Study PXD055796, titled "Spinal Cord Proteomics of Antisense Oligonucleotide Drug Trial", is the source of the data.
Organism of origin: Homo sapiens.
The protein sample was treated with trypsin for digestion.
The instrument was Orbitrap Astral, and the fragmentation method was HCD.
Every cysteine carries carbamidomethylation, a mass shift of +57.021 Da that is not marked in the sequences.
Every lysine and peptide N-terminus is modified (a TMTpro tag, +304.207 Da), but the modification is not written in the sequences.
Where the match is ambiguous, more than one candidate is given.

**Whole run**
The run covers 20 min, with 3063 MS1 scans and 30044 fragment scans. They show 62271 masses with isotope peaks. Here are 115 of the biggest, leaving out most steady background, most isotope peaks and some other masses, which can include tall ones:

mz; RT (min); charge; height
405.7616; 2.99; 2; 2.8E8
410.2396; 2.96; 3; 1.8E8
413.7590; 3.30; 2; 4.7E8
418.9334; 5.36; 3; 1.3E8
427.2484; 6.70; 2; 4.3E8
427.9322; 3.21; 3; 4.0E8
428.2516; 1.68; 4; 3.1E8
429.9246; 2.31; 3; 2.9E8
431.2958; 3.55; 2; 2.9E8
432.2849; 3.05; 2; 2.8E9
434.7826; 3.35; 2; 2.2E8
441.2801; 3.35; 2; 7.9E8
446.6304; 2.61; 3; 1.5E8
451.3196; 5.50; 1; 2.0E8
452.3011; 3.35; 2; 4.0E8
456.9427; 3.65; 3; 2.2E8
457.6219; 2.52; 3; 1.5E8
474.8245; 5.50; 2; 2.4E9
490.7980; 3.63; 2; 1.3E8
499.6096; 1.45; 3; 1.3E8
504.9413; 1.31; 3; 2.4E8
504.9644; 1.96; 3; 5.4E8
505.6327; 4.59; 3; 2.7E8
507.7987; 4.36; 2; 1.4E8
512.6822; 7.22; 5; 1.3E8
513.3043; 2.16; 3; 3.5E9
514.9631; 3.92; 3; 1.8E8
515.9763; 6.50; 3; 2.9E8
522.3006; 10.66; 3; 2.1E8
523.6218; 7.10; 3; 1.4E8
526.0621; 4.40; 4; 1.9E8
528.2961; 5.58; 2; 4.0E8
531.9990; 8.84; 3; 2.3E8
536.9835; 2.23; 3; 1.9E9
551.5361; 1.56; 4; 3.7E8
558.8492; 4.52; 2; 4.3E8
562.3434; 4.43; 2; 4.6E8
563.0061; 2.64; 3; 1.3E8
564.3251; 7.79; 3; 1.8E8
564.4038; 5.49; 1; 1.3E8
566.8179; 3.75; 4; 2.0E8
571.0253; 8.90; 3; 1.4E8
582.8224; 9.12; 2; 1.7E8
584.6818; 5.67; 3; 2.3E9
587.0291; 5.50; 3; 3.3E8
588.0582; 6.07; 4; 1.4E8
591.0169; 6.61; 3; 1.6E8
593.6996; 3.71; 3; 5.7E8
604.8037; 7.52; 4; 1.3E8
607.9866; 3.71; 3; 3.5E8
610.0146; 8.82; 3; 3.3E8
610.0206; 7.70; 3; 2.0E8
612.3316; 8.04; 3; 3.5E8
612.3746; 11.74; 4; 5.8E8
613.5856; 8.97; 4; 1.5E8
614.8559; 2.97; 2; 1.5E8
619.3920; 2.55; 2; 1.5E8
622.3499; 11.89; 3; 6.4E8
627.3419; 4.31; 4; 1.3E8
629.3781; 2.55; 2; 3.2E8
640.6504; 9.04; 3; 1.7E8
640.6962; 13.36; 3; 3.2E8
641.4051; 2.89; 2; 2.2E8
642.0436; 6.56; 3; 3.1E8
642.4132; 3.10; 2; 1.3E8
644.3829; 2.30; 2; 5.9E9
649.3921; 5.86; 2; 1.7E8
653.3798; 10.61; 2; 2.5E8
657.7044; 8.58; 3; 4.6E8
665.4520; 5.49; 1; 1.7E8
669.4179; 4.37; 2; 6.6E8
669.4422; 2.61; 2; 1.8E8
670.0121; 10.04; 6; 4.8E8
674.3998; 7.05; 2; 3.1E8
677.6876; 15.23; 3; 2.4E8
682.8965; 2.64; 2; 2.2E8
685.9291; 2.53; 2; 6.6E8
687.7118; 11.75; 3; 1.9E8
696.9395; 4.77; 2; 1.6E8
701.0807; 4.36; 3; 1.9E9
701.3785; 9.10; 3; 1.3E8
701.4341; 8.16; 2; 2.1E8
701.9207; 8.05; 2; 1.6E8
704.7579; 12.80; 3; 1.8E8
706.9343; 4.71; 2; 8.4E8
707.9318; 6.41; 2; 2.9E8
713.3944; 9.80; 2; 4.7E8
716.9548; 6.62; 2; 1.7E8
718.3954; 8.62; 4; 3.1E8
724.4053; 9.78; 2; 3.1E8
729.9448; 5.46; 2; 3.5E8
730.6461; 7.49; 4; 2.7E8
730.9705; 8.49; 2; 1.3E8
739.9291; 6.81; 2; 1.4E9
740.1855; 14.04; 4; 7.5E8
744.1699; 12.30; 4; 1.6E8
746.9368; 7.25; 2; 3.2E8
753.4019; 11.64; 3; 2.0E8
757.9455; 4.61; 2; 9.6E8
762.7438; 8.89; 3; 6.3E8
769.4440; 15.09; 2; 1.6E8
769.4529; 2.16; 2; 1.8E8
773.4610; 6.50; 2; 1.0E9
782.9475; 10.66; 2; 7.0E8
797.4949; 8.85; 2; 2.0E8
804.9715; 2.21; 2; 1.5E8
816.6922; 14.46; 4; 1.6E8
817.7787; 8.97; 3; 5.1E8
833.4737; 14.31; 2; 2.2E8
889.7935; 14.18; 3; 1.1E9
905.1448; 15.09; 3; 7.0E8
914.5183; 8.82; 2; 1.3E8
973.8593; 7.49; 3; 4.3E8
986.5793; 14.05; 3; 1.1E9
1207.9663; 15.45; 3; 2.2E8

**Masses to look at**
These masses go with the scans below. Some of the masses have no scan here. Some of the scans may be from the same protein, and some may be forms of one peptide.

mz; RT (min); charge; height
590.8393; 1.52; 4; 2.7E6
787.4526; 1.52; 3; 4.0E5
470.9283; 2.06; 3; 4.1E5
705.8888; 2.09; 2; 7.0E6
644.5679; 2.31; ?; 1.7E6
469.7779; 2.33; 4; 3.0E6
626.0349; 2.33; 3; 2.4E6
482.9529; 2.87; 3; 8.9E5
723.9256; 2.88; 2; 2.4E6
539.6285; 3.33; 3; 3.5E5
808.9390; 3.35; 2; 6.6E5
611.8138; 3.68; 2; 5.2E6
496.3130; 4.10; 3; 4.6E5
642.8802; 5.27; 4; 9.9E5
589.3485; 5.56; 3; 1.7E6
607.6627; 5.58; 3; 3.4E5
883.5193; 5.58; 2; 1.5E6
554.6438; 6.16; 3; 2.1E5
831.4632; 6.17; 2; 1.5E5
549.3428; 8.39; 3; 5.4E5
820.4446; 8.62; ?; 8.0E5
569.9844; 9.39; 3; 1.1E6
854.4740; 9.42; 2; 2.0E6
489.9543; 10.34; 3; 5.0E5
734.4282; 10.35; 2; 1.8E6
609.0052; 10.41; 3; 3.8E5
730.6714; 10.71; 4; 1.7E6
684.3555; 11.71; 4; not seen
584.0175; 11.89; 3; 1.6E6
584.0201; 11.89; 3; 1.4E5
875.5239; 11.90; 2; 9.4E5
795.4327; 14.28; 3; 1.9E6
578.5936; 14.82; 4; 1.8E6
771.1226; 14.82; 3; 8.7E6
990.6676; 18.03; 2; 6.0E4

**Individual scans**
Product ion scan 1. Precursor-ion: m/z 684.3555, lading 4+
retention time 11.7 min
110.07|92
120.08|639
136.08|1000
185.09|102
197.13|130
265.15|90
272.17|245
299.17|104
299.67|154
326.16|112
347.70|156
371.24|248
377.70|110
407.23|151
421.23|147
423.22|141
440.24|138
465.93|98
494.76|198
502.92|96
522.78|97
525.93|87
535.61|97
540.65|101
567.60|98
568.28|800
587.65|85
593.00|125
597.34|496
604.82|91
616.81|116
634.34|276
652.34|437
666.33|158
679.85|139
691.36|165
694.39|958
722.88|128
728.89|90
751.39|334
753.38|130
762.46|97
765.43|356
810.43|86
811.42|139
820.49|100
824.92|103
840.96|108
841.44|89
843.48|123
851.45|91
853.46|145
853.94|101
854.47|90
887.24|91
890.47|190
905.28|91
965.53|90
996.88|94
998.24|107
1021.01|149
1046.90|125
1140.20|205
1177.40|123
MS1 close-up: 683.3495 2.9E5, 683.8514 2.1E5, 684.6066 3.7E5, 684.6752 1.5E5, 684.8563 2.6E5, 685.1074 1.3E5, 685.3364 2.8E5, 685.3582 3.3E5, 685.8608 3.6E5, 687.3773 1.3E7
First choice: LNDGHFM(+15.99)PVLGFGTYAPPEVPR
How sure: 99%
Protein: Aldo-keto reductase family 1 member C3 (AKR1C3, P42330) (or a close relative)
Fragment assignments:
136.08: Imm-Y
694.39: y6
568.28: b7^2+
120.08: Imm-F
597.34: y5
765.43: y7
751.39: b11^2+
371.24: y3
272.17: y2
494.76: b6^2+
666.33: b9^2+
347.70: y6^2+
1021.01: b16^2+
421.23: b5^2+
423.22: int(PPEV)
679.85: precursor-H2O^4+
197.13: int(PV)
722.88: b10^2+
616.81: b8^2+
299.17: y5^2+
824.92: b12^2+
110.07: Imm-H
841.44: b5

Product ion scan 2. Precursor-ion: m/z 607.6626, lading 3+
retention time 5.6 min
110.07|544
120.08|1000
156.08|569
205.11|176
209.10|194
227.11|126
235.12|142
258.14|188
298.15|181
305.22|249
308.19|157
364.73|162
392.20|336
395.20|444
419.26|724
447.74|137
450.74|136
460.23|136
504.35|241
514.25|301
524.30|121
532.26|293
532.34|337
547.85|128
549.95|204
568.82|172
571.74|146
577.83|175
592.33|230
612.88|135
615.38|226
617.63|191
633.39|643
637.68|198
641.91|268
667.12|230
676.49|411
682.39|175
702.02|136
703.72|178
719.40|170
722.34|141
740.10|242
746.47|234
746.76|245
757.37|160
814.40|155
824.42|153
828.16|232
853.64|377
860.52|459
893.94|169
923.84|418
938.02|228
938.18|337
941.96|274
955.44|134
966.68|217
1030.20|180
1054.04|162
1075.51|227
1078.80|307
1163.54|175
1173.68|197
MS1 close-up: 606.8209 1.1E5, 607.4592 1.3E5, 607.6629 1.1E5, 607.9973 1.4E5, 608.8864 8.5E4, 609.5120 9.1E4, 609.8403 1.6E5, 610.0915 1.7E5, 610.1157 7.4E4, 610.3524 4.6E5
First choice: NITLNFGPQHPAAH
How sure: 99%
Protein: NADH dehydrogenase [ubiquinone] iron-sulfur protein 2, mitochondrial (NDUFS2, O75306)
Fragment assignments:
120.08: Imm-F
419.26: b1
633.39: b3
156.08: y1
110.07: Imm-H
860.52: b5
395.20: y4
532.34: b2
532.26: y5
305.22: intact tag
504.35: a2
746.47: b4
1075.51: y10
615.38: b3-H2O
209.10: y2-H2O
298.15: y3
757.37: y7
814.40: y8
235.12: int(HP)
460.23: int(PQHP)
227.11: y2

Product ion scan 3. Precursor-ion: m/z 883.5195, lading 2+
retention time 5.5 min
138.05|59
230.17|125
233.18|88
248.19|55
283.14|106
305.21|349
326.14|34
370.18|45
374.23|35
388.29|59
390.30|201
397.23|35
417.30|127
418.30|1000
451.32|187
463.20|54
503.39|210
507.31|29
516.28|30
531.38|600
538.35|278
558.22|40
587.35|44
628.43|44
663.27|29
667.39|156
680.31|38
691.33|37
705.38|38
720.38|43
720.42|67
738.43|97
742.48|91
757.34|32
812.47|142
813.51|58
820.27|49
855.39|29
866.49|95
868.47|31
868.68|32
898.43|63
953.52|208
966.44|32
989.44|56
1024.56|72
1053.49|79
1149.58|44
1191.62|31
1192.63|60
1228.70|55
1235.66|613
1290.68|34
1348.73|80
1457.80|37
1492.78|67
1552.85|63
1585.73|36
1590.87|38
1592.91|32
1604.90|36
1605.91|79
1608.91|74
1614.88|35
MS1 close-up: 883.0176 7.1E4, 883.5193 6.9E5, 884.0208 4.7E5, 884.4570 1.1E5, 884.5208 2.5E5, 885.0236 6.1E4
First choice: LIPNASQAESK
How sure: 99%
Protein: 14-3-3 protein zeta/delta (YWHAZ, P63104)
Fragment assignments:
418.30: b1
1235.66: y9
531.38: b2
305.21: intact tag
538.35: y2
503.39: a2
953.52: y6
390.30: a1
451.32: y1
667.39: y3
283.14: int(PNA)
738.43: y4
866.49: y5
742.48: b4
1348.73: y10
1024.56: y7
720.42: y4-H2O
813.51: b5
628.43: b3

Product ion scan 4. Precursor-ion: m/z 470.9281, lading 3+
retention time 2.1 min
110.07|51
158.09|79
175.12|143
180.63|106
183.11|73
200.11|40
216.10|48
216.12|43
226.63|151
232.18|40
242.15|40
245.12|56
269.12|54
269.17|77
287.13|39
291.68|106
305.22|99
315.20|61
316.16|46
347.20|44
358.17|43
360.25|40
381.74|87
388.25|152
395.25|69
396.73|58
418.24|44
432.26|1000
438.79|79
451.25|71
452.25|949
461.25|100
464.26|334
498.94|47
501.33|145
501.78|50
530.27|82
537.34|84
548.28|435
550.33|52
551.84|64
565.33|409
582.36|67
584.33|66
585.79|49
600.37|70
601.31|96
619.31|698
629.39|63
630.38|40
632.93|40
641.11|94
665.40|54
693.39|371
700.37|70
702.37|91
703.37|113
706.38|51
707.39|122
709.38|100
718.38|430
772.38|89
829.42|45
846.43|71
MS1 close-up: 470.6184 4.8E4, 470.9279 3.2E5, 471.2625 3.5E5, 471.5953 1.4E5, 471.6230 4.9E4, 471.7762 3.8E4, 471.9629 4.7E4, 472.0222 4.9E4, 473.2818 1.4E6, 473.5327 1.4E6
First choice: M(+15.99)LQVASQASR
How sure: 99%
Protein: WW domain-binding protein 2 (WBP2, Q969T9)
Fragment assignments:
452.25: b1
619.31: y6
548.28: y5
718.38: y7
565.33: b2
693.39: b3
501.33: b2-CH4SO
175.12: y1
461.25: y4
305.22: intact tag
601.31: y6-H2O
537.34: a2
530.27: y5-H2O
158.09: y1-NH3
846.43: y8
700.37: y7-H2O
629.39: b3-CH4SO
245.12: y2-NH3
269.12: int(ASQ-H2O)
665.40: a3
216.10: int(SQ)
316.16: y3-NH3
829.42: y8-NH3
358.17: int(ASQA)
242.15: int(LQ)
287.13: int(ASQ)

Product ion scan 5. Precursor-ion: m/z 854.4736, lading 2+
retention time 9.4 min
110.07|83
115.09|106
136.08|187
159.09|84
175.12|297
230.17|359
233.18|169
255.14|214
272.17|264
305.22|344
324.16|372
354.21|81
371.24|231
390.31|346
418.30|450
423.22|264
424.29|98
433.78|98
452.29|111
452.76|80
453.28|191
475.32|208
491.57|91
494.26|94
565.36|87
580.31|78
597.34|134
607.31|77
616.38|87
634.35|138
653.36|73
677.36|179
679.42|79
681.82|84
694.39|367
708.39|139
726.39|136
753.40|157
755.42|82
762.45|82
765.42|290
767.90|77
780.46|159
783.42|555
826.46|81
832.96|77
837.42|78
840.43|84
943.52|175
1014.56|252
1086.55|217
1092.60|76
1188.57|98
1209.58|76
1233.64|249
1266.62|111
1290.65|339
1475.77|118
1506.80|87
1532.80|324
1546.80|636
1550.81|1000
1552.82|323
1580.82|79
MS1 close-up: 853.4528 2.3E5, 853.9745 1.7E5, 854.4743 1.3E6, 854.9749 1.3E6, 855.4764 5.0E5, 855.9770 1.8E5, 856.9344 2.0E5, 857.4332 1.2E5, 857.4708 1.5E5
Against scan 1, this peptide measures about 1026.46 Da lighter. Recurring here: that scan's y2, y3, y5, y6 and y7.
First choice: LGFGTYAPPEVPR
How sure: 99%
Protein: Aldo-keto reductase family 1 member C3 (AKR1C3, P42330) (or a close relative)
Fragment assignments:
418.30: b1
324.16: int(PPE)
694.39: y6
390.31: a1
305.22: intact tag
1290.65: y12
175.12: y1
765.42: y7
272.17: y2
423.22: int(PPEV)
1014.56: b7
1233.64: y11
371.24: y3
1086.55: y10
255.14: y2-NH3
475.32: b2
136.08: Imm-Y
677.36: y6-NH3
943.52: b6
780.46: b5
597.34: y5
762.45: b5-H2O
354.21: y3-NH3
679.42: b4
580.31: y5-NH3

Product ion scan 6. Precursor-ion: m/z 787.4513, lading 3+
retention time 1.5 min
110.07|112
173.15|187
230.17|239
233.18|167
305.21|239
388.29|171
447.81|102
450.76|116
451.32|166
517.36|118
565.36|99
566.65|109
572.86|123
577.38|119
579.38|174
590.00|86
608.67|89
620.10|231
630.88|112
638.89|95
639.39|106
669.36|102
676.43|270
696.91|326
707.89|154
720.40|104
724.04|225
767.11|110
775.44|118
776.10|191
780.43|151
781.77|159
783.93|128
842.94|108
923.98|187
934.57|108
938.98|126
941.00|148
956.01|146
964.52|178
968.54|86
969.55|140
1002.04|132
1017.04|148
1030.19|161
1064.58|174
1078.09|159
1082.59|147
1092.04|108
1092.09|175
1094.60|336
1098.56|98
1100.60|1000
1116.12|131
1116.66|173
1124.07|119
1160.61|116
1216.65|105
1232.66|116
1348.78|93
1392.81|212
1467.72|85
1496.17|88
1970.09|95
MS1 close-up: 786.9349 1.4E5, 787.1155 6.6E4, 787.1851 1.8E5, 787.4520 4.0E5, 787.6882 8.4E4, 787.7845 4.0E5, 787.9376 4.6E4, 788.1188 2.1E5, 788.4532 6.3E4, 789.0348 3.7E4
First choice: KRPATDDSSTQNK
How sure: 99%
Protein: Cyclin-dependent kinase inhibitor 1B (CDKN1B, P46527)
Fragment assignments:
696.91: b7^2+
305.21: intact tag
1392.81: b7
451.32: y1
781.77: precursor-NH3^3+
783.93: b9^2+
630.88: b6-NH3^2+
639.39: b6^2+
565.36: y2
968.54: y6
1467.72: y11

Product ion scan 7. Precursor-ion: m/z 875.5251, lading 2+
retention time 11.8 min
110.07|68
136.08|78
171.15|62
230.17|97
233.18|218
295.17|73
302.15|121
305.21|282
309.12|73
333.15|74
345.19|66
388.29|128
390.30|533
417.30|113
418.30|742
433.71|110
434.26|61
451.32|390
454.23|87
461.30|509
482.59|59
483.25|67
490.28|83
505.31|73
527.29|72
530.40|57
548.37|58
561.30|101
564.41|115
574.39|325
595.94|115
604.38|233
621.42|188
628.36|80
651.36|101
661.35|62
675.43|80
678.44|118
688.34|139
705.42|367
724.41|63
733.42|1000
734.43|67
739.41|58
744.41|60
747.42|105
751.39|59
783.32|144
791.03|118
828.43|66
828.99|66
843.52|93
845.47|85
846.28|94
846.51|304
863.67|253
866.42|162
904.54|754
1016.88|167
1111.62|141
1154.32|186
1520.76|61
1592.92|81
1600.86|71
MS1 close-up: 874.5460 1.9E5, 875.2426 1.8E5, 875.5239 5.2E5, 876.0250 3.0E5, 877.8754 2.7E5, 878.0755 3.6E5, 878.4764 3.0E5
First choice: IWEIPEGGLK
How sure: 99%
Protein: Coronin-2B (CORO2B, Q9UQ03)
Fragment assignments:
733.42: b3
904.54: y6
418.30: b1
390.30: a1
451.32: y1
705.42: a3
846.51: b4
305.21: intact tag
604.38: b2
621.42: y3
1111.62: b7-H2O
678.44: y4
564.41: y2
454.23: int(PEGGL)

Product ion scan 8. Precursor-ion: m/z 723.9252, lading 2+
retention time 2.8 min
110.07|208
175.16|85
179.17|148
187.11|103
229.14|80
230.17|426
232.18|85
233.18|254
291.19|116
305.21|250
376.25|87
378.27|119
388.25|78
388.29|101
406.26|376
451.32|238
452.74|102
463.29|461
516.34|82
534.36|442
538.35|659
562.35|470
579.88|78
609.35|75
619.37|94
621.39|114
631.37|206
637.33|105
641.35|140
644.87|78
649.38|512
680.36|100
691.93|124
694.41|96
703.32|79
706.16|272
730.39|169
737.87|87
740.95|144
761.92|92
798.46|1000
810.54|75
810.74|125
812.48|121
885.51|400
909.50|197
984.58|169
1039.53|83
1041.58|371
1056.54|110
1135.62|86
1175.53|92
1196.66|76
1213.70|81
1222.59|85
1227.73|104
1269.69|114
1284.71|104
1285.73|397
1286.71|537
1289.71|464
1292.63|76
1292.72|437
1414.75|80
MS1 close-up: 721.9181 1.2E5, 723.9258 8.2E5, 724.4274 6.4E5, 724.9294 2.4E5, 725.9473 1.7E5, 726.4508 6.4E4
First choice: TGVSPYSK
How sure: 99%
Protein: Isoform 5 of E3 ubiquitin-protein ligase TRIM9 (TRIM9, Q9C026-5) (or a close relative)
Fragment assignments:
798.46: y4
538.35: y2
649.38: b4
562.35: b3
463.29: b2
534.36: a3
885.51: y5
406.26: b1
1041.58: y7
305.21: intact tag
451.32: y1
631.37: b4-H2O
909.50: b6
984.58: y6
378.27: a1
621.39: a4

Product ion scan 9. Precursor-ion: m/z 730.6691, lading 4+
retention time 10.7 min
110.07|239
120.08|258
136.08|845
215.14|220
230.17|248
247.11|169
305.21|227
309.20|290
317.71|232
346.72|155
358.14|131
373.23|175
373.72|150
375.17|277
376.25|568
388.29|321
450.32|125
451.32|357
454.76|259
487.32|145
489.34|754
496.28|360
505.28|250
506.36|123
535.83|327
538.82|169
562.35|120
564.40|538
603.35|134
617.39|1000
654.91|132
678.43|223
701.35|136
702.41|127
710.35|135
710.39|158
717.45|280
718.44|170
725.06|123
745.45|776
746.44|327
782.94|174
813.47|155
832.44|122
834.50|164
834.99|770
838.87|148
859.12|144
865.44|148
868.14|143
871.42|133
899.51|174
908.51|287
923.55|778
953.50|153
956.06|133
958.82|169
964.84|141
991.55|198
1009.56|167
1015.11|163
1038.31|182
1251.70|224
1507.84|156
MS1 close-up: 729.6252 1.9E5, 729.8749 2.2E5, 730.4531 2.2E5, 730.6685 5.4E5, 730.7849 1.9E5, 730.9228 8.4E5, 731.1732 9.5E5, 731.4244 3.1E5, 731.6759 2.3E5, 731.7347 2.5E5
First choice: ALQQYTLEPSEKPFDLK
How sure: 99%
Protein: Coatomer subunit gamma-1 (COPG1, Q9Y678)
Fragment assignments:
617.39: b3
136.08: Imm-Y
923.55: y5
745.45: b4
834.99: y9^2+
489.34: b2
376.25: b1
564.40: y2
451.32: y1
746.44: int(PSEK)
908.51: b5
717.45: a4
120.08: Imm-F
305.21: intact tag
678.43: y6^2+
215.14: int(TL)
991.55: b6-H2O
899.51: y10^2+
1009.56: b6
956.06: y11^2+
562.35: int(EK)

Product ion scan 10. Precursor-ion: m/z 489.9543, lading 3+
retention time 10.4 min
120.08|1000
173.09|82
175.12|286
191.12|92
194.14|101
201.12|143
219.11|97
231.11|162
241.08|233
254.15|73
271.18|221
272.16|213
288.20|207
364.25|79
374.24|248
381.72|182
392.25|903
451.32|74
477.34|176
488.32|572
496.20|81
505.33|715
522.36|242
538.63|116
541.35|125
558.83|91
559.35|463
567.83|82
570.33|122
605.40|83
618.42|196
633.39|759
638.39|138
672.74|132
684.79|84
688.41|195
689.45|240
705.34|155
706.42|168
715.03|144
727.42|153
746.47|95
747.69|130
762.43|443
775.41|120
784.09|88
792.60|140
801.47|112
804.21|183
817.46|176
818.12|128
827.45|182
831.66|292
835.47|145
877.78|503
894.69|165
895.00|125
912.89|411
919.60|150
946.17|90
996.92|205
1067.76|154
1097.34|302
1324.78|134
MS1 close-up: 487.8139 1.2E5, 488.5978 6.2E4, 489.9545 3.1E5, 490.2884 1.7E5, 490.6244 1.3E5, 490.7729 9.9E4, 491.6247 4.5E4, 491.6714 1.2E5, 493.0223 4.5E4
First choice: SLQEFATVLR
How sure: 99%
Protein: Rho GTPase-activating protein 26 (ARHGAP26, Q9UNA1)
Fragment assignments:
120.08: Imm-F
392.25: b1
633.39: b3
505.33: b2
488.32: y4
559.35: y5
762.43: b4
175.12: y1
271.18: y2-NH3
272.16: int(ATV)
288.20: y2
688.41: y6-H2O
817.46: y7-H2O
477.34: a2
706.42: y6
835.47: y7
201.12: int(TV)
541.35: y5-H2O
194.14: y3^2+
219.11: int(FA)
191.12: int(FA-CO)
605.40: a3
173.09: int(AT)
364.25: a1
254.15: int(ATV-H2O)

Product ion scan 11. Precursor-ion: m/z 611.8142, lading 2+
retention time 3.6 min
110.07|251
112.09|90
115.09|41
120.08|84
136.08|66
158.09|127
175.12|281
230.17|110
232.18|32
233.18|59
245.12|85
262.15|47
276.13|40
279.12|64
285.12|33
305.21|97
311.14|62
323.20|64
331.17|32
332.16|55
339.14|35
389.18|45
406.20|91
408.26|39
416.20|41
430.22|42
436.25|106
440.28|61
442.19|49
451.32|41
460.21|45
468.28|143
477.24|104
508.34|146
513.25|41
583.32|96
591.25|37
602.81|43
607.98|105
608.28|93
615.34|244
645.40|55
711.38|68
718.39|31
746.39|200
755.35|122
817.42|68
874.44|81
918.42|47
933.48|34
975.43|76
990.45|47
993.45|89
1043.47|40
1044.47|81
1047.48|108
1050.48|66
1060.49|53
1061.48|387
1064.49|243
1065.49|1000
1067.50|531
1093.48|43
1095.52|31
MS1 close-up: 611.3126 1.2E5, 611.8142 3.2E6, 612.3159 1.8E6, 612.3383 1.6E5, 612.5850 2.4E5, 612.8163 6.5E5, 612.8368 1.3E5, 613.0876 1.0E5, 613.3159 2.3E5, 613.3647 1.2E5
First choice: YFMAGSSR
How sure: 99%
Protein: Endoplasmin (HSP90B1, P14625)
Fragment assignments:
175.12: y1
615.34: b2
746.39: b3
468.28: b1
158.09: y1-NH3
755.35: y7
477.24: y5
305.21: intact tag
608.28: y6
406.20: y4
112.09: Imm-R-NH3
245.12: y2-NH3
120.08: Imm-F
874.44: b5
817.42: b4
136.08: Imm-Y
440.28: a1
332.16: y3-NH3
262.15: y2
460.21: y5-NH3
389.18: y4-NH3
602.81: precursor-H2O^2+
591.25: y6-NH3
331.17: y3-H2O
718.39: a3

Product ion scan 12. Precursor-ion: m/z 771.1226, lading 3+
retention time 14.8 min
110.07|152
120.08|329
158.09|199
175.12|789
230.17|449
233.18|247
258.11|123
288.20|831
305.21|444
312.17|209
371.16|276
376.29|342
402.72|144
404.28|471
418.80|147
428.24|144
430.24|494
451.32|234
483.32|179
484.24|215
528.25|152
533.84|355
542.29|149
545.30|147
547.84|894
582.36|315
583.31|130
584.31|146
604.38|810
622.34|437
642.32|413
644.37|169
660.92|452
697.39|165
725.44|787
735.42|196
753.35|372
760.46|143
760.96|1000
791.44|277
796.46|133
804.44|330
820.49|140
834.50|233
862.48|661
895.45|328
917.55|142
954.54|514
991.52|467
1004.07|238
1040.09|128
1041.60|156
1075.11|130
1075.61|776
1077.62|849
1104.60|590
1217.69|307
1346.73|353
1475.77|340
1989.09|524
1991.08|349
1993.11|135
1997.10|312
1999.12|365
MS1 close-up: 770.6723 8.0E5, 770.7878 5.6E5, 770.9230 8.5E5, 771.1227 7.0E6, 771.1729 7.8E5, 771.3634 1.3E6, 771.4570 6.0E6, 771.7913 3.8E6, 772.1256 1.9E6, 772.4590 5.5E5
First choice: VKEEIIEAFVQELR
How sure: 99%
Protein: Vasodilator-stimulated phosphoprotein (VASP, P50552)
Fragment assignments:
760.96: b8^2+
547.84: b4^2+
288.20: y2
604.38: b5^2+
175.12: y1
725.44: b7^2+
862.48: y7
1104.60: y9
954.54: y13^2+
404.28: b1
991.52: y8
660.92: b6^2+
305.21: intact tag
1346.73: y11
376.29: a1
1475.77: y12
120.08: Imm-F
1217.69: y10
791.44: y6
1004.07: b12-NH3^2+
834.50: b9^2+
158.09: y1-NH3
483.32: b3^2+
644.37: y5
545.30: y4
418.80: b2^2+
258.11: int(QE)

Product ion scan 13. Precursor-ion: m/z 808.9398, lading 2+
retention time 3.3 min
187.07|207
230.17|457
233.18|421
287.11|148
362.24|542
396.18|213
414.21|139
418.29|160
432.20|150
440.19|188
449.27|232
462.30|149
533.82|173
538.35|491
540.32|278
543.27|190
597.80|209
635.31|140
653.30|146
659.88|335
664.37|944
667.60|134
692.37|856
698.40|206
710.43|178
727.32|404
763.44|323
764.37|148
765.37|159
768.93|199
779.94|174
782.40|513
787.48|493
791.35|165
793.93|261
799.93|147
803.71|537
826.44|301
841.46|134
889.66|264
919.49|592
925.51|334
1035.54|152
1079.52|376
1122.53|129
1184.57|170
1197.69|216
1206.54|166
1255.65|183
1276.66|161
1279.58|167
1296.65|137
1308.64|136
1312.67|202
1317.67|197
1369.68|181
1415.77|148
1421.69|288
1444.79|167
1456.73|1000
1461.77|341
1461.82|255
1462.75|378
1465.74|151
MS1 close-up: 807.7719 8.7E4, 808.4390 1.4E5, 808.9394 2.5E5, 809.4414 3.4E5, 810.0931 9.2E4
First choice: GSGWVQCSK
How sure: 99%
Protein: Disintegrin and metalloproteinase domain-containing protein 11 (ADAM11, O75078)
Fragment assignments:
664.37: a4
692.37: b4
919.49: b6
362.24: b1
538.35: y2
1079.52: b7
925.51: y5
826.44: y4
449.27: b2
698.40: y3
1255.65: y8
799.93: precursor-H2O^2+
414.21: int(WVQ)

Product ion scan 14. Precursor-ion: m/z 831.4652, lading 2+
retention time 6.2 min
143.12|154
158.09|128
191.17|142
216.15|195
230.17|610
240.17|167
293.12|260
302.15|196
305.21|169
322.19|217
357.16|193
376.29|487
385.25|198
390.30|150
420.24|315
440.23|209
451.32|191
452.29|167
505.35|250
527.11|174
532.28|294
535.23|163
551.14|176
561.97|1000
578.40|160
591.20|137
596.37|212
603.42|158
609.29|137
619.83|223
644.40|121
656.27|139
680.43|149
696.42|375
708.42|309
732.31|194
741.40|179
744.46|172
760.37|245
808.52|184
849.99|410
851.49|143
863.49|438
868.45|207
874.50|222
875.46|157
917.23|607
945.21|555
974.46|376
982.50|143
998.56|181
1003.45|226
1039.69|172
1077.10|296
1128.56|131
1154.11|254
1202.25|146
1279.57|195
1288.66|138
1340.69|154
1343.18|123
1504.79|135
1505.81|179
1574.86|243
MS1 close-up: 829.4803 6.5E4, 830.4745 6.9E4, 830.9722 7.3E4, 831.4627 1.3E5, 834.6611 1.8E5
First choice: VYLNGDGMGK
How sure: 90%
Protein: TNF receptor-associated factor 3 (TRAF3, Q13114)
Fragment assignments:
376.29: a1
696.42: y4
868.45: y6
451.32: y1
305.21: intact tag
680.43: b3
851.49: b5
982.50: y7

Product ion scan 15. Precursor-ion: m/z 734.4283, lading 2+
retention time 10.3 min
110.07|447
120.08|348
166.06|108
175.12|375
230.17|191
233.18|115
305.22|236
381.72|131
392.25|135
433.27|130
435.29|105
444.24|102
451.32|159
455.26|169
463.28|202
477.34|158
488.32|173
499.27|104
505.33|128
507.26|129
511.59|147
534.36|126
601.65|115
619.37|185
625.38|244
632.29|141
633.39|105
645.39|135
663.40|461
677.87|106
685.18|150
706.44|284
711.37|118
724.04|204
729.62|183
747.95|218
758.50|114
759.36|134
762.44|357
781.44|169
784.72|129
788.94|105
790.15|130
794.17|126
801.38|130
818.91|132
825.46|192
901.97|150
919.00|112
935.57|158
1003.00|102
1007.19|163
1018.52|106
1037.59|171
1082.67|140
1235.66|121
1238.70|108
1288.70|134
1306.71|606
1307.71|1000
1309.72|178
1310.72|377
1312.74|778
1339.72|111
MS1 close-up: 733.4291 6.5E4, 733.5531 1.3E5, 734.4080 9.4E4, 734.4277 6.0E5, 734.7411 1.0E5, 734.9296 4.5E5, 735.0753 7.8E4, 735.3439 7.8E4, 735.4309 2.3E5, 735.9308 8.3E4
The same neutral mass as scan 10, in a different charge state and at about the same time. Shared peaks include scan 10's b1, b2, b3, b4, y1 and y4.
First choice: SLQEFATVLR
How sure: 90%
Protein: Rho GTPase-activating protein 26 (ARHGAP26, Q9UNA1)
Fragment assignments:
175.12: y1
762.44: b4
120.08: Imm-F
305.22: intact tag
488.32: y4
477.34: a2
392.25: b1
505.33: b2
633.39: b3

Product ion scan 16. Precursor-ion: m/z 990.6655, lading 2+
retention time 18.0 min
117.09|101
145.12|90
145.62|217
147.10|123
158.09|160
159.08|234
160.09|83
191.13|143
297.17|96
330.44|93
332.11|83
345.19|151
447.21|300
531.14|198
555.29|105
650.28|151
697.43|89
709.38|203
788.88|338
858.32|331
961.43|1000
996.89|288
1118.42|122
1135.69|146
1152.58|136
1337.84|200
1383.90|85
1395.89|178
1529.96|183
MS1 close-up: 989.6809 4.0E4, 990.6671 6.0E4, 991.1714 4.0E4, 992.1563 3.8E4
First choice: not identified

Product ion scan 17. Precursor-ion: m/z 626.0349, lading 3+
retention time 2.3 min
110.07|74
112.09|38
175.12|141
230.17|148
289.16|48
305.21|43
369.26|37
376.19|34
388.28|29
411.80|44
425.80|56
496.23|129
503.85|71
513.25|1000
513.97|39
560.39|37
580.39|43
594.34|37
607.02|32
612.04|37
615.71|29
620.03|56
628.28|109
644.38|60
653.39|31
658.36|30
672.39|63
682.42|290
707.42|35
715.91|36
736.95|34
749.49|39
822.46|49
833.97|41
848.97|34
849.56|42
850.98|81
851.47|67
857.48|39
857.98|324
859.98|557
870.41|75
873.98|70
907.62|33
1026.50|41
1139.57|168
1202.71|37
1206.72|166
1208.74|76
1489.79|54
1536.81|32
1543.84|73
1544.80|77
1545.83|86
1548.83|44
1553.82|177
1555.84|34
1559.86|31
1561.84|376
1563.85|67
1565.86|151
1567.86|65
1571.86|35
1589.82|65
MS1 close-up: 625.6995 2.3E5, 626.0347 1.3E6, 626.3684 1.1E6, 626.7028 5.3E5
First choice: KLGVIEDHSNR
How sure: 99%
Protein: Endoplasmin (HSP90B1, P14625) (or a close relative)
Fragment assignments:
513.25: y4
682.42: b7^2+
1139.57: y10
175.12: y1
496.23: y4-NH3
628.28: y5
870.41: y7
110.07: Imm-H
503.85: b4^2+
425.80: b2^2+
620.03: precursor-H2O^3+
289.16: y2
305.21: intact tag
1026.50: y9
112.09: Imm-R-NH3
369.26: b1^2+
560.39: b5^2+
376.19: y3
907.62: b3

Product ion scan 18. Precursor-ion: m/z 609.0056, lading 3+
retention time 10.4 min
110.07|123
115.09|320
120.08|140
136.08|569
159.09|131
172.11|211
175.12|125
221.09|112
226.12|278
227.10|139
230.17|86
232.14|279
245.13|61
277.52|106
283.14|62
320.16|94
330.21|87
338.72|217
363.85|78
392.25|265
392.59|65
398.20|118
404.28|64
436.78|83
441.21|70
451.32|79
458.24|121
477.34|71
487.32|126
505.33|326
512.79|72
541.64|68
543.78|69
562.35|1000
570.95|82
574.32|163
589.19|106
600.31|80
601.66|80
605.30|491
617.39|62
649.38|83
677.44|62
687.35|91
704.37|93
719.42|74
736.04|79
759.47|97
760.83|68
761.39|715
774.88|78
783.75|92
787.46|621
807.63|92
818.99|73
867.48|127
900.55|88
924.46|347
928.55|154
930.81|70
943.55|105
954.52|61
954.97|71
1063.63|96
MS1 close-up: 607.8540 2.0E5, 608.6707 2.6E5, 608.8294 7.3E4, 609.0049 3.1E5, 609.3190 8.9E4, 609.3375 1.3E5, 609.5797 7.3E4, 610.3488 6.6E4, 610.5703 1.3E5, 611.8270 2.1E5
First choice: SLGPQLYGVFPEGR via the M+1 peak
How sure: 99%
Protein: Choline/ethanolamine kinase (CHKB, Q9Y259)
Fragment assignments:
562.35: b3
761.39: y7
787.46: b5
136.08: Imm-Y
605.30: y5
924.46: y8
505.33: b2
232.14: y2
226.12: int(PQ)
392.25: b1
120.08: Imm-F
227.10: int(PE)
487.32: b2-H2O
175.12: y1
458.24: y4
221.09: int(YG)
759.47: a5
1063.63: b7
320.16: int(YGV)
704.37: y6
687.35: y6-NH3
900.55: b6
477.34: a2
441.21: y4-NH3
283.14: int(GPQ)
245.13: int(FP)

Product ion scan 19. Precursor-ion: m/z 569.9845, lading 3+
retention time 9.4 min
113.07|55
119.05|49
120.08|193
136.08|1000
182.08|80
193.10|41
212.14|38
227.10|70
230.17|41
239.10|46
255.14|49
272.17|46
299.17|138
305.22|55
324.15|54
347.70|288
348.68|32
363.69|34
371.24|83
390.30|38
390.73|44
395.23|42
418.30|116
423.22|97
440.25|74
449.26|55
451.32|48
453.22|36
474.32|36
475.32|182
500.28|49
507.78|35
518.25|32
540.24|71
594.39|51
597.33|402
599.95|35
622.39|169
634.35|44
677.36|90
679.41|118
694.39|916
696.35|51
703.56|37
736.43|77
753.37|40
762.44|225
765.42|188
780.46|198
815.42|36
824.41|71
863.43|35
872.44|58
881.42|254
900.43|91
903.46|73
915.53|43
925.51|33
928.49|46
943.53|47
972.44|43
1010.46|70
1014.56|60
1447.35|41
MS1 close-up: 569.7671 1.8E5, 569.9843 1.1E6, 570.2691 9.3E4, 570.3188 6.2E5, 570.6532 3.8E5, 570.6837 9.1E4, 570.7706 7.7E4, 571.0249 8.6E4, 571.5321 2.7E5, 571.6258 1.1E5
The same neutral mass as scan 5, in a different charge state and at about the same time. Recurring here: scan 5's b5, b6, b7, y2, y3, y5, y6 and y7.
First choice: LGFGTYAPPEVPR
How sure: 99%
Protein: Aldo-keto reductase family 1 member C3 (AKR1C3, P42330) (or a close relative)
Fragment assignments:
136.08: Imm-Y
694.39: y6
597.33: y5
347.70: y6^2+
762.44: b5-H2O
780.46: b5
120.08: Imm-F
765.42: y7
475.32: b2
622.39: b3
299.17: y5^2+
679.41: b4
418.30: b1
423.22: int(PPEV)
677.36: y6-NH3
371.24: y3
227.10: int(PE)
1014.56: b7
305.22: intact tag
324.15: int(PPE)
594.39: a3
500.28: y4
255.14: y2-NH3
943.53: b6
272.17: y2
928.49: y8
915.53: a6
390.30: a1
925.51: b6-H2O

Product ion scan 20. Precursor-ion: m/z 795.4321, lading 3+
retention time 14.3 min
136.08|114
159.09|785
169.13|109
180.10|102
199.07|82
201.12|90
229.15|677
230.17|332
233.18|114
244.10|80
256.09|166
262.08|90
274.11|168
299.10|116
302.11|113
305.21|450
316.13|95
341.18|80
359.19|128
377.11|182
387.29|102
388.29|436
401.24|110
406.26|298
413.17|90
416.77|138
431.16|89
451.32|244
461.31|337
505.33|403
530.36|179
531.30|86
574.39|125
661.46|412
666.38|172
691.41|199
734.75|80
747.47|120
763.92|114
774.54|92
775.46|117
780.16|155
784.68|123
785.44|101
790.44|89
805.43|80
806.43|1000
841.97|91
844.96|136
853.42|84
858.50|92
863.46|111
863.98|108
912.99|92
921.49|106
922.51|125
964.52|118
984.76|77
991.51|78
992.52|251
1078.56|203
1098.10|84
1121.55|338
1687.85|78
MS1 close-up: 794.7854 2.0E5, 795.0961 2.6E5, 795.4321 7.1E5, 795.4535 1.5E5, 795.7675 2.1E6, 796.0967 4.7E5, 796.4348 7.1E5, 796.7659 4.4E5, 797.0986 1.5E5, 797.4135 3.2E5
First choice: TVWDWELM(+15.99)NDIKPI
How sure: 99%
Protein: Endoplasmin (HSP90B1, P14625)
Fragment assignments:
806.43: b4
159.09: Imm-W
229.15: y2
305.21: intact tag
661.46: y3
505.33: b2
1121.55: b6
406.26: b1
992.52: b5
1078.56: b12^2+
691.41: b3
377.11: int(M(+15.99)ND)
964.52: a5
775.46: int(NDIK)
774.54: y4
431.16: int(DWE)

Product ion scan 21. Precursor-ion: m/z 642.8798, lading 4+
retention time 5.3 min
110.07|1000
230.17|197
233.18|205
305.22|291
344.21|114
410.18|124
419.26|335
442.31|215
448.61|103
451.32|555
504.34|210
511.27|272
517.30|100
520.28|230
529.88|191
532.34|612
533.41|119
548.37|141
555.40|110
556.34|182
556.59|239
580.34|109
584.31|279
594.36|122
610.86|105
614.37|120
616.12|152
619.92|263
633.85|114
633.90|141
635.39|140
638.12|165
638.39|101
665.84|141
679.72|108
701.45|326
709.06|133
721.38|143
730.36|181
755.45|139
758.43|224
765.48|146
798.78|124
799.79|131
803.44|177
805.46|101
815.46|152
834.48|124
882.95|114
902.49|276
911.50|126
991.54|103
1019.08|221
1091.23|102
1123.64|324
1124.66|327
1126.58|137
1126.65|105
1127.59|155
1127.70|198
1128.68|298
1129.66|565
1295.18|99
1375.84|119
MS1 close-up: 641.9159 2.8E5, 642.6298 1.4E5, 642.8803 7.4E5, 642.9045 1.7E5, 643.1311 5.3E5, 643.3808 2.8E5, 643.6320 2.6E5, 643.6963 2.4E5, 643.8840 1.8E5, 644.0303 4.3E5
First choice: none found

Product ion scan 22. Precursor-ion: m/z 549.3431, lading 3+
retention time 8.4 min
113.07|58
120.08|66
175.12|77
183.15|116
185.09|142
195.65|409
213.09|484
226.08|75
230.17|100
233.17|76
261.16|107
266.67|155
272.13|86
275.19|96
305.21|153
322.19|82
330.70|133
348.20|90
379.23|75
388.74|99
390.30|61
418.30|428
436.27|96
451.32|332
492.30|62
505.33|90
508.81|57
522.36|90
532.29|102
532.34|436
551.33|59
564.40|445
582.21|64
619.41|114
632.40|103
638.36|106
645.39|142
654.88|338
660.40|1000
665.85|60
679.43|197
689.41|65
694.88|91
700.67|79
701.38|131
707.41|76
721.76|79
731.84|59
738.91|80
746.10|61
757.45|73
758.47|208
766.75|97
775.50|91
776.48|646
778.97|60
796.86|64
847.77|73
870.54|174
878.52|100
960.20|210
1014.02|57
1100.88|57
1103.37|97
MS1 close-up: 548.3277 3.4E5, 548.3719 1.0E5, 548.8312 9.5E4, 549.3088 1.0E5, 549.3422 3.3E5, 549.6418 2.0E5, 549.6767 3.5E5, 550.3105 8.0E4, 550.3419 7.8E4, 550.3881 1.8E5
First choice: INQPLPDLK
How sure: 99%
Protein: Microtubule-associated protein 2 (MAP2, P11137)
Fragment assignments:
660.40: b3
776.48: y4
213.09: int(PD)
564.40: y2
532.34: b2
418.30: b1
451.32: y1
758.47: y4-H2O
679.43: y3
870.54: b5
305.21: intact tag
185.09: int(PD-CO)
632.40: a3
388.74: y4^2+
757.45: b4
390.30: a1

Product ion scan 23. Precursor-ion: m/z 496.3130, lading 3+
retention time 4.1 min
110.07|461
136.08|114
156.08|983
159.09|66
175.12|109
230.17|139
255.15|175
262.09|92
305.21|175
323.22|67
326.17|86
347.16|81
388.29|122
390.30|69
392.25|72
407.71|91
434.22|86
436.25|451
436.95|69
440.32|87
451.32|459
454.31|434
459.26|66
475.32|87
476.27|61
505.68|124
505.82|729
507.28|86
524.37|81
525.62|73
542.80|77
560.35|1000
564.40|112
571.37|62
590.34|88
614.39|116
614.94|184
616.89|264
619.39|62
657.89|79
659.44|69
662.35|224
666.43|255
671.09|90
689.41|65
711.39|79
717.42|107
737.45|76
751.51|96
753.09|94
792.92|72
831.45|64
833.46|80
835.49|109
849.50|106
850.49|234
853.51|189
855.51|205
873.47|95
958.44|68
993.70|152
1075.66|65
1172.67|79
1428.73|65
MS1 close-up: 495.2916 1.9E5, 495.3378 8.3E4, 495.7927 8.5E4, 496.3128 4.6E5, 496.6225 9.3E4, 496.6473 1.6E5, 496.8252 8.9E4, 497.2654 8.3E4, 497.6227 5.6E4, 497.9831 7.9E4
First choice: VAKPDLVH
How sure: 95%
Protein: Microtubule-associated protein 2 (MAP2, P11137)
Fragment assignments:
560.35: b5^2+
156.08: y1
110.07: Imm-H
454.31: b3^2+
616.89: b6^2+
666.43: b7^2+
255.15: y2
305.21: intact tag
475.32: b2
326.17: int(PDL)

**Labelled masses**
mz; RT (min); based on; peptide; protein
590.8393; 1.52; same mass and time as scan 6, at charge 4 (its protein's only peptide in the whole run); KRPATDDSSTQNK; CDKN1B (rests on one peptide)
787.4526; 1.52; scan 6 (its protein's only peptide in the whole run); KRPATDDSSTQNK; CDKN1B (rests on one peptide)
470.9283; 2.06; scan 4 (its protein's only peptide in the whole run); M(+15.99)LQVASQASR; WBP2 (rests on one peptide)
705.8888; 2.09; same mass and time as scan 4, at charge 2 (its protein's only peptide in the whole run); M(+15.99)LQVASQASR; WBP2 (rests on one peptide)
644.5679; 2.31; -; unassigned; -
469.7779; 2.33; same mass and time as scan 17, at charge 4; KLGVIEDHSNR; HSP90B1 (or a close relative)
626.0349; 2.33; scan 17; KLGVIEDHSNR; HSP90B1 (or a close relative)
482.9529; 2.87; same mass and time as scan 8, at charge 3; TGVSPYSK; TRIM9 (or a close relative)
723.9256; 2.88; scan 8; TGVSPYSK; TRIM9 (or a close relative)
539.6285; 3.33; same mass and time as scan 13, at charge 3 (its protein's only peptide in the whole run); GSGWVQCSK; ADAM11 (rests on one peptide)
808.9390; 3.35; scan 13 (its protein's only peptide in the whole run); GSGWVQCSK; ADAM11 (rests on one peptide)
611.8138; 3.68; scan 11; YFMAGSSR; HSP90B1
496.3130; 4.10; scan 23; VAKPDLVH; MAP2
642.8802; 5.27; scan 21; unassigned; -
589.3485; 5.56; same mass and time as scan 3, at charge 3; LIPNASQAESK; YWHAZ
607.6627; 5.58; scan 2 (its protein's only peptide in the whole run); NITLNFGPQHPAAH; NDUFS2 (rests on one peptide)
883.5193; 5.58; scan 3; LIPNASQAESK; YWHAZ
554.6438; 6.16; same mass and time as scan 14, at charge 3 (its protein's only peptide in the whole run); VYLNGDGMGK; TRAF3 (rests on one peptide)
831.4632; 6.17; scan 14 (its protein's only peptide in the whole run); VYLNGDGMGK; TRAF3 (rests on one peptide)
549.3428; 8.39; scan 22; INQPLPDLK; MAP2
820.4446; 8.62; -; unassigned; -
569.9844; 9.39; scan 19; LGFGTYAPPEVPR; AKR1C3 (or a close relative)
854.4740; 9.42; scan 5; LGFGTYAPPEVPR; AKR1C3 (or a close relative)
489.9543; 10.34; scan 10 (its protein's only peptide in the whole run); SLQEFATVLR; ARHGAP26 (rests on one peptide)
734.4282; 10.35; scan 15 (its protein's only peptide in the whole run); SLQEFATVLR; ARHGAP26 (rests on one peptide)
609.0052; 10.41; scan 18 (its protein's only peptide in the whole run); SLGPQLYGVFPEGR via the M+1 peak; CHKB (rests on one peptide)
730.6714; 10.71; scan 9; ALQQYTLEPSEKPFDLK; COPG1
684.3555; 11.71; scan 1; LNDGHFM(+15.99)PVLGFGTYAPPEVPR; AKR1C3 (or a close relative)
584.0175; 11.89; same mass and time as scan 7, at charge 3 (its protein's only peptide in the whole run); IWEIPEGGLK; CORO2B (rests on one peptide)
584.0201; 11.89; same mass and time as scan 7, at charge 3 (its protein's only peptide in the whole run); IWEIPEGGLK; CORO2B (rests on one peptide)
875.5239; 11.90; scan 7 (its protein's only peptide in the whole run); IWEIPEGGLK; CORO2B (rests on one peptide)
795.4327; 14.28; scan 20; TVWDWELM(+15.99)NDIKPI; HSP90B1
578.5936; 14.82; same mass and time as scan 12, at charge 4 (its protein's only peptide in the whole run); VKEEIIEAFVQELR; VASP (rests on one peptide)
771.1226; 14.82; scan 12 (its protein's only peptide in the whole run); VKEEIIEAFVQELR; VASP (rests on one peptide)
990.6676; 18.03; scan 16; unassigned; -

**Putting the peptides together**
- Scans 1, 5 and 19: 2 peptides of Aldo-keto reductase family 1 member C3 (AKR1C3, P42330). These scans cover residues 10-31 of its 323 residues. Each could also come from a close relative.
- Scans 11, 17 and 20: 3 peptides of Endoplasmin (HSP90B1, P14625). These scans cover residues 329-342, 493-503 and 539-546 of its 803 residues. 1 of the peptides could also come from a close relative.
- Scans 22 and 23: 2 peptides of Microtubule-associated protein 2 (MAP2, P11137). These scans cover residues 1114-1121 and 1663-1671 of its 1827 residues.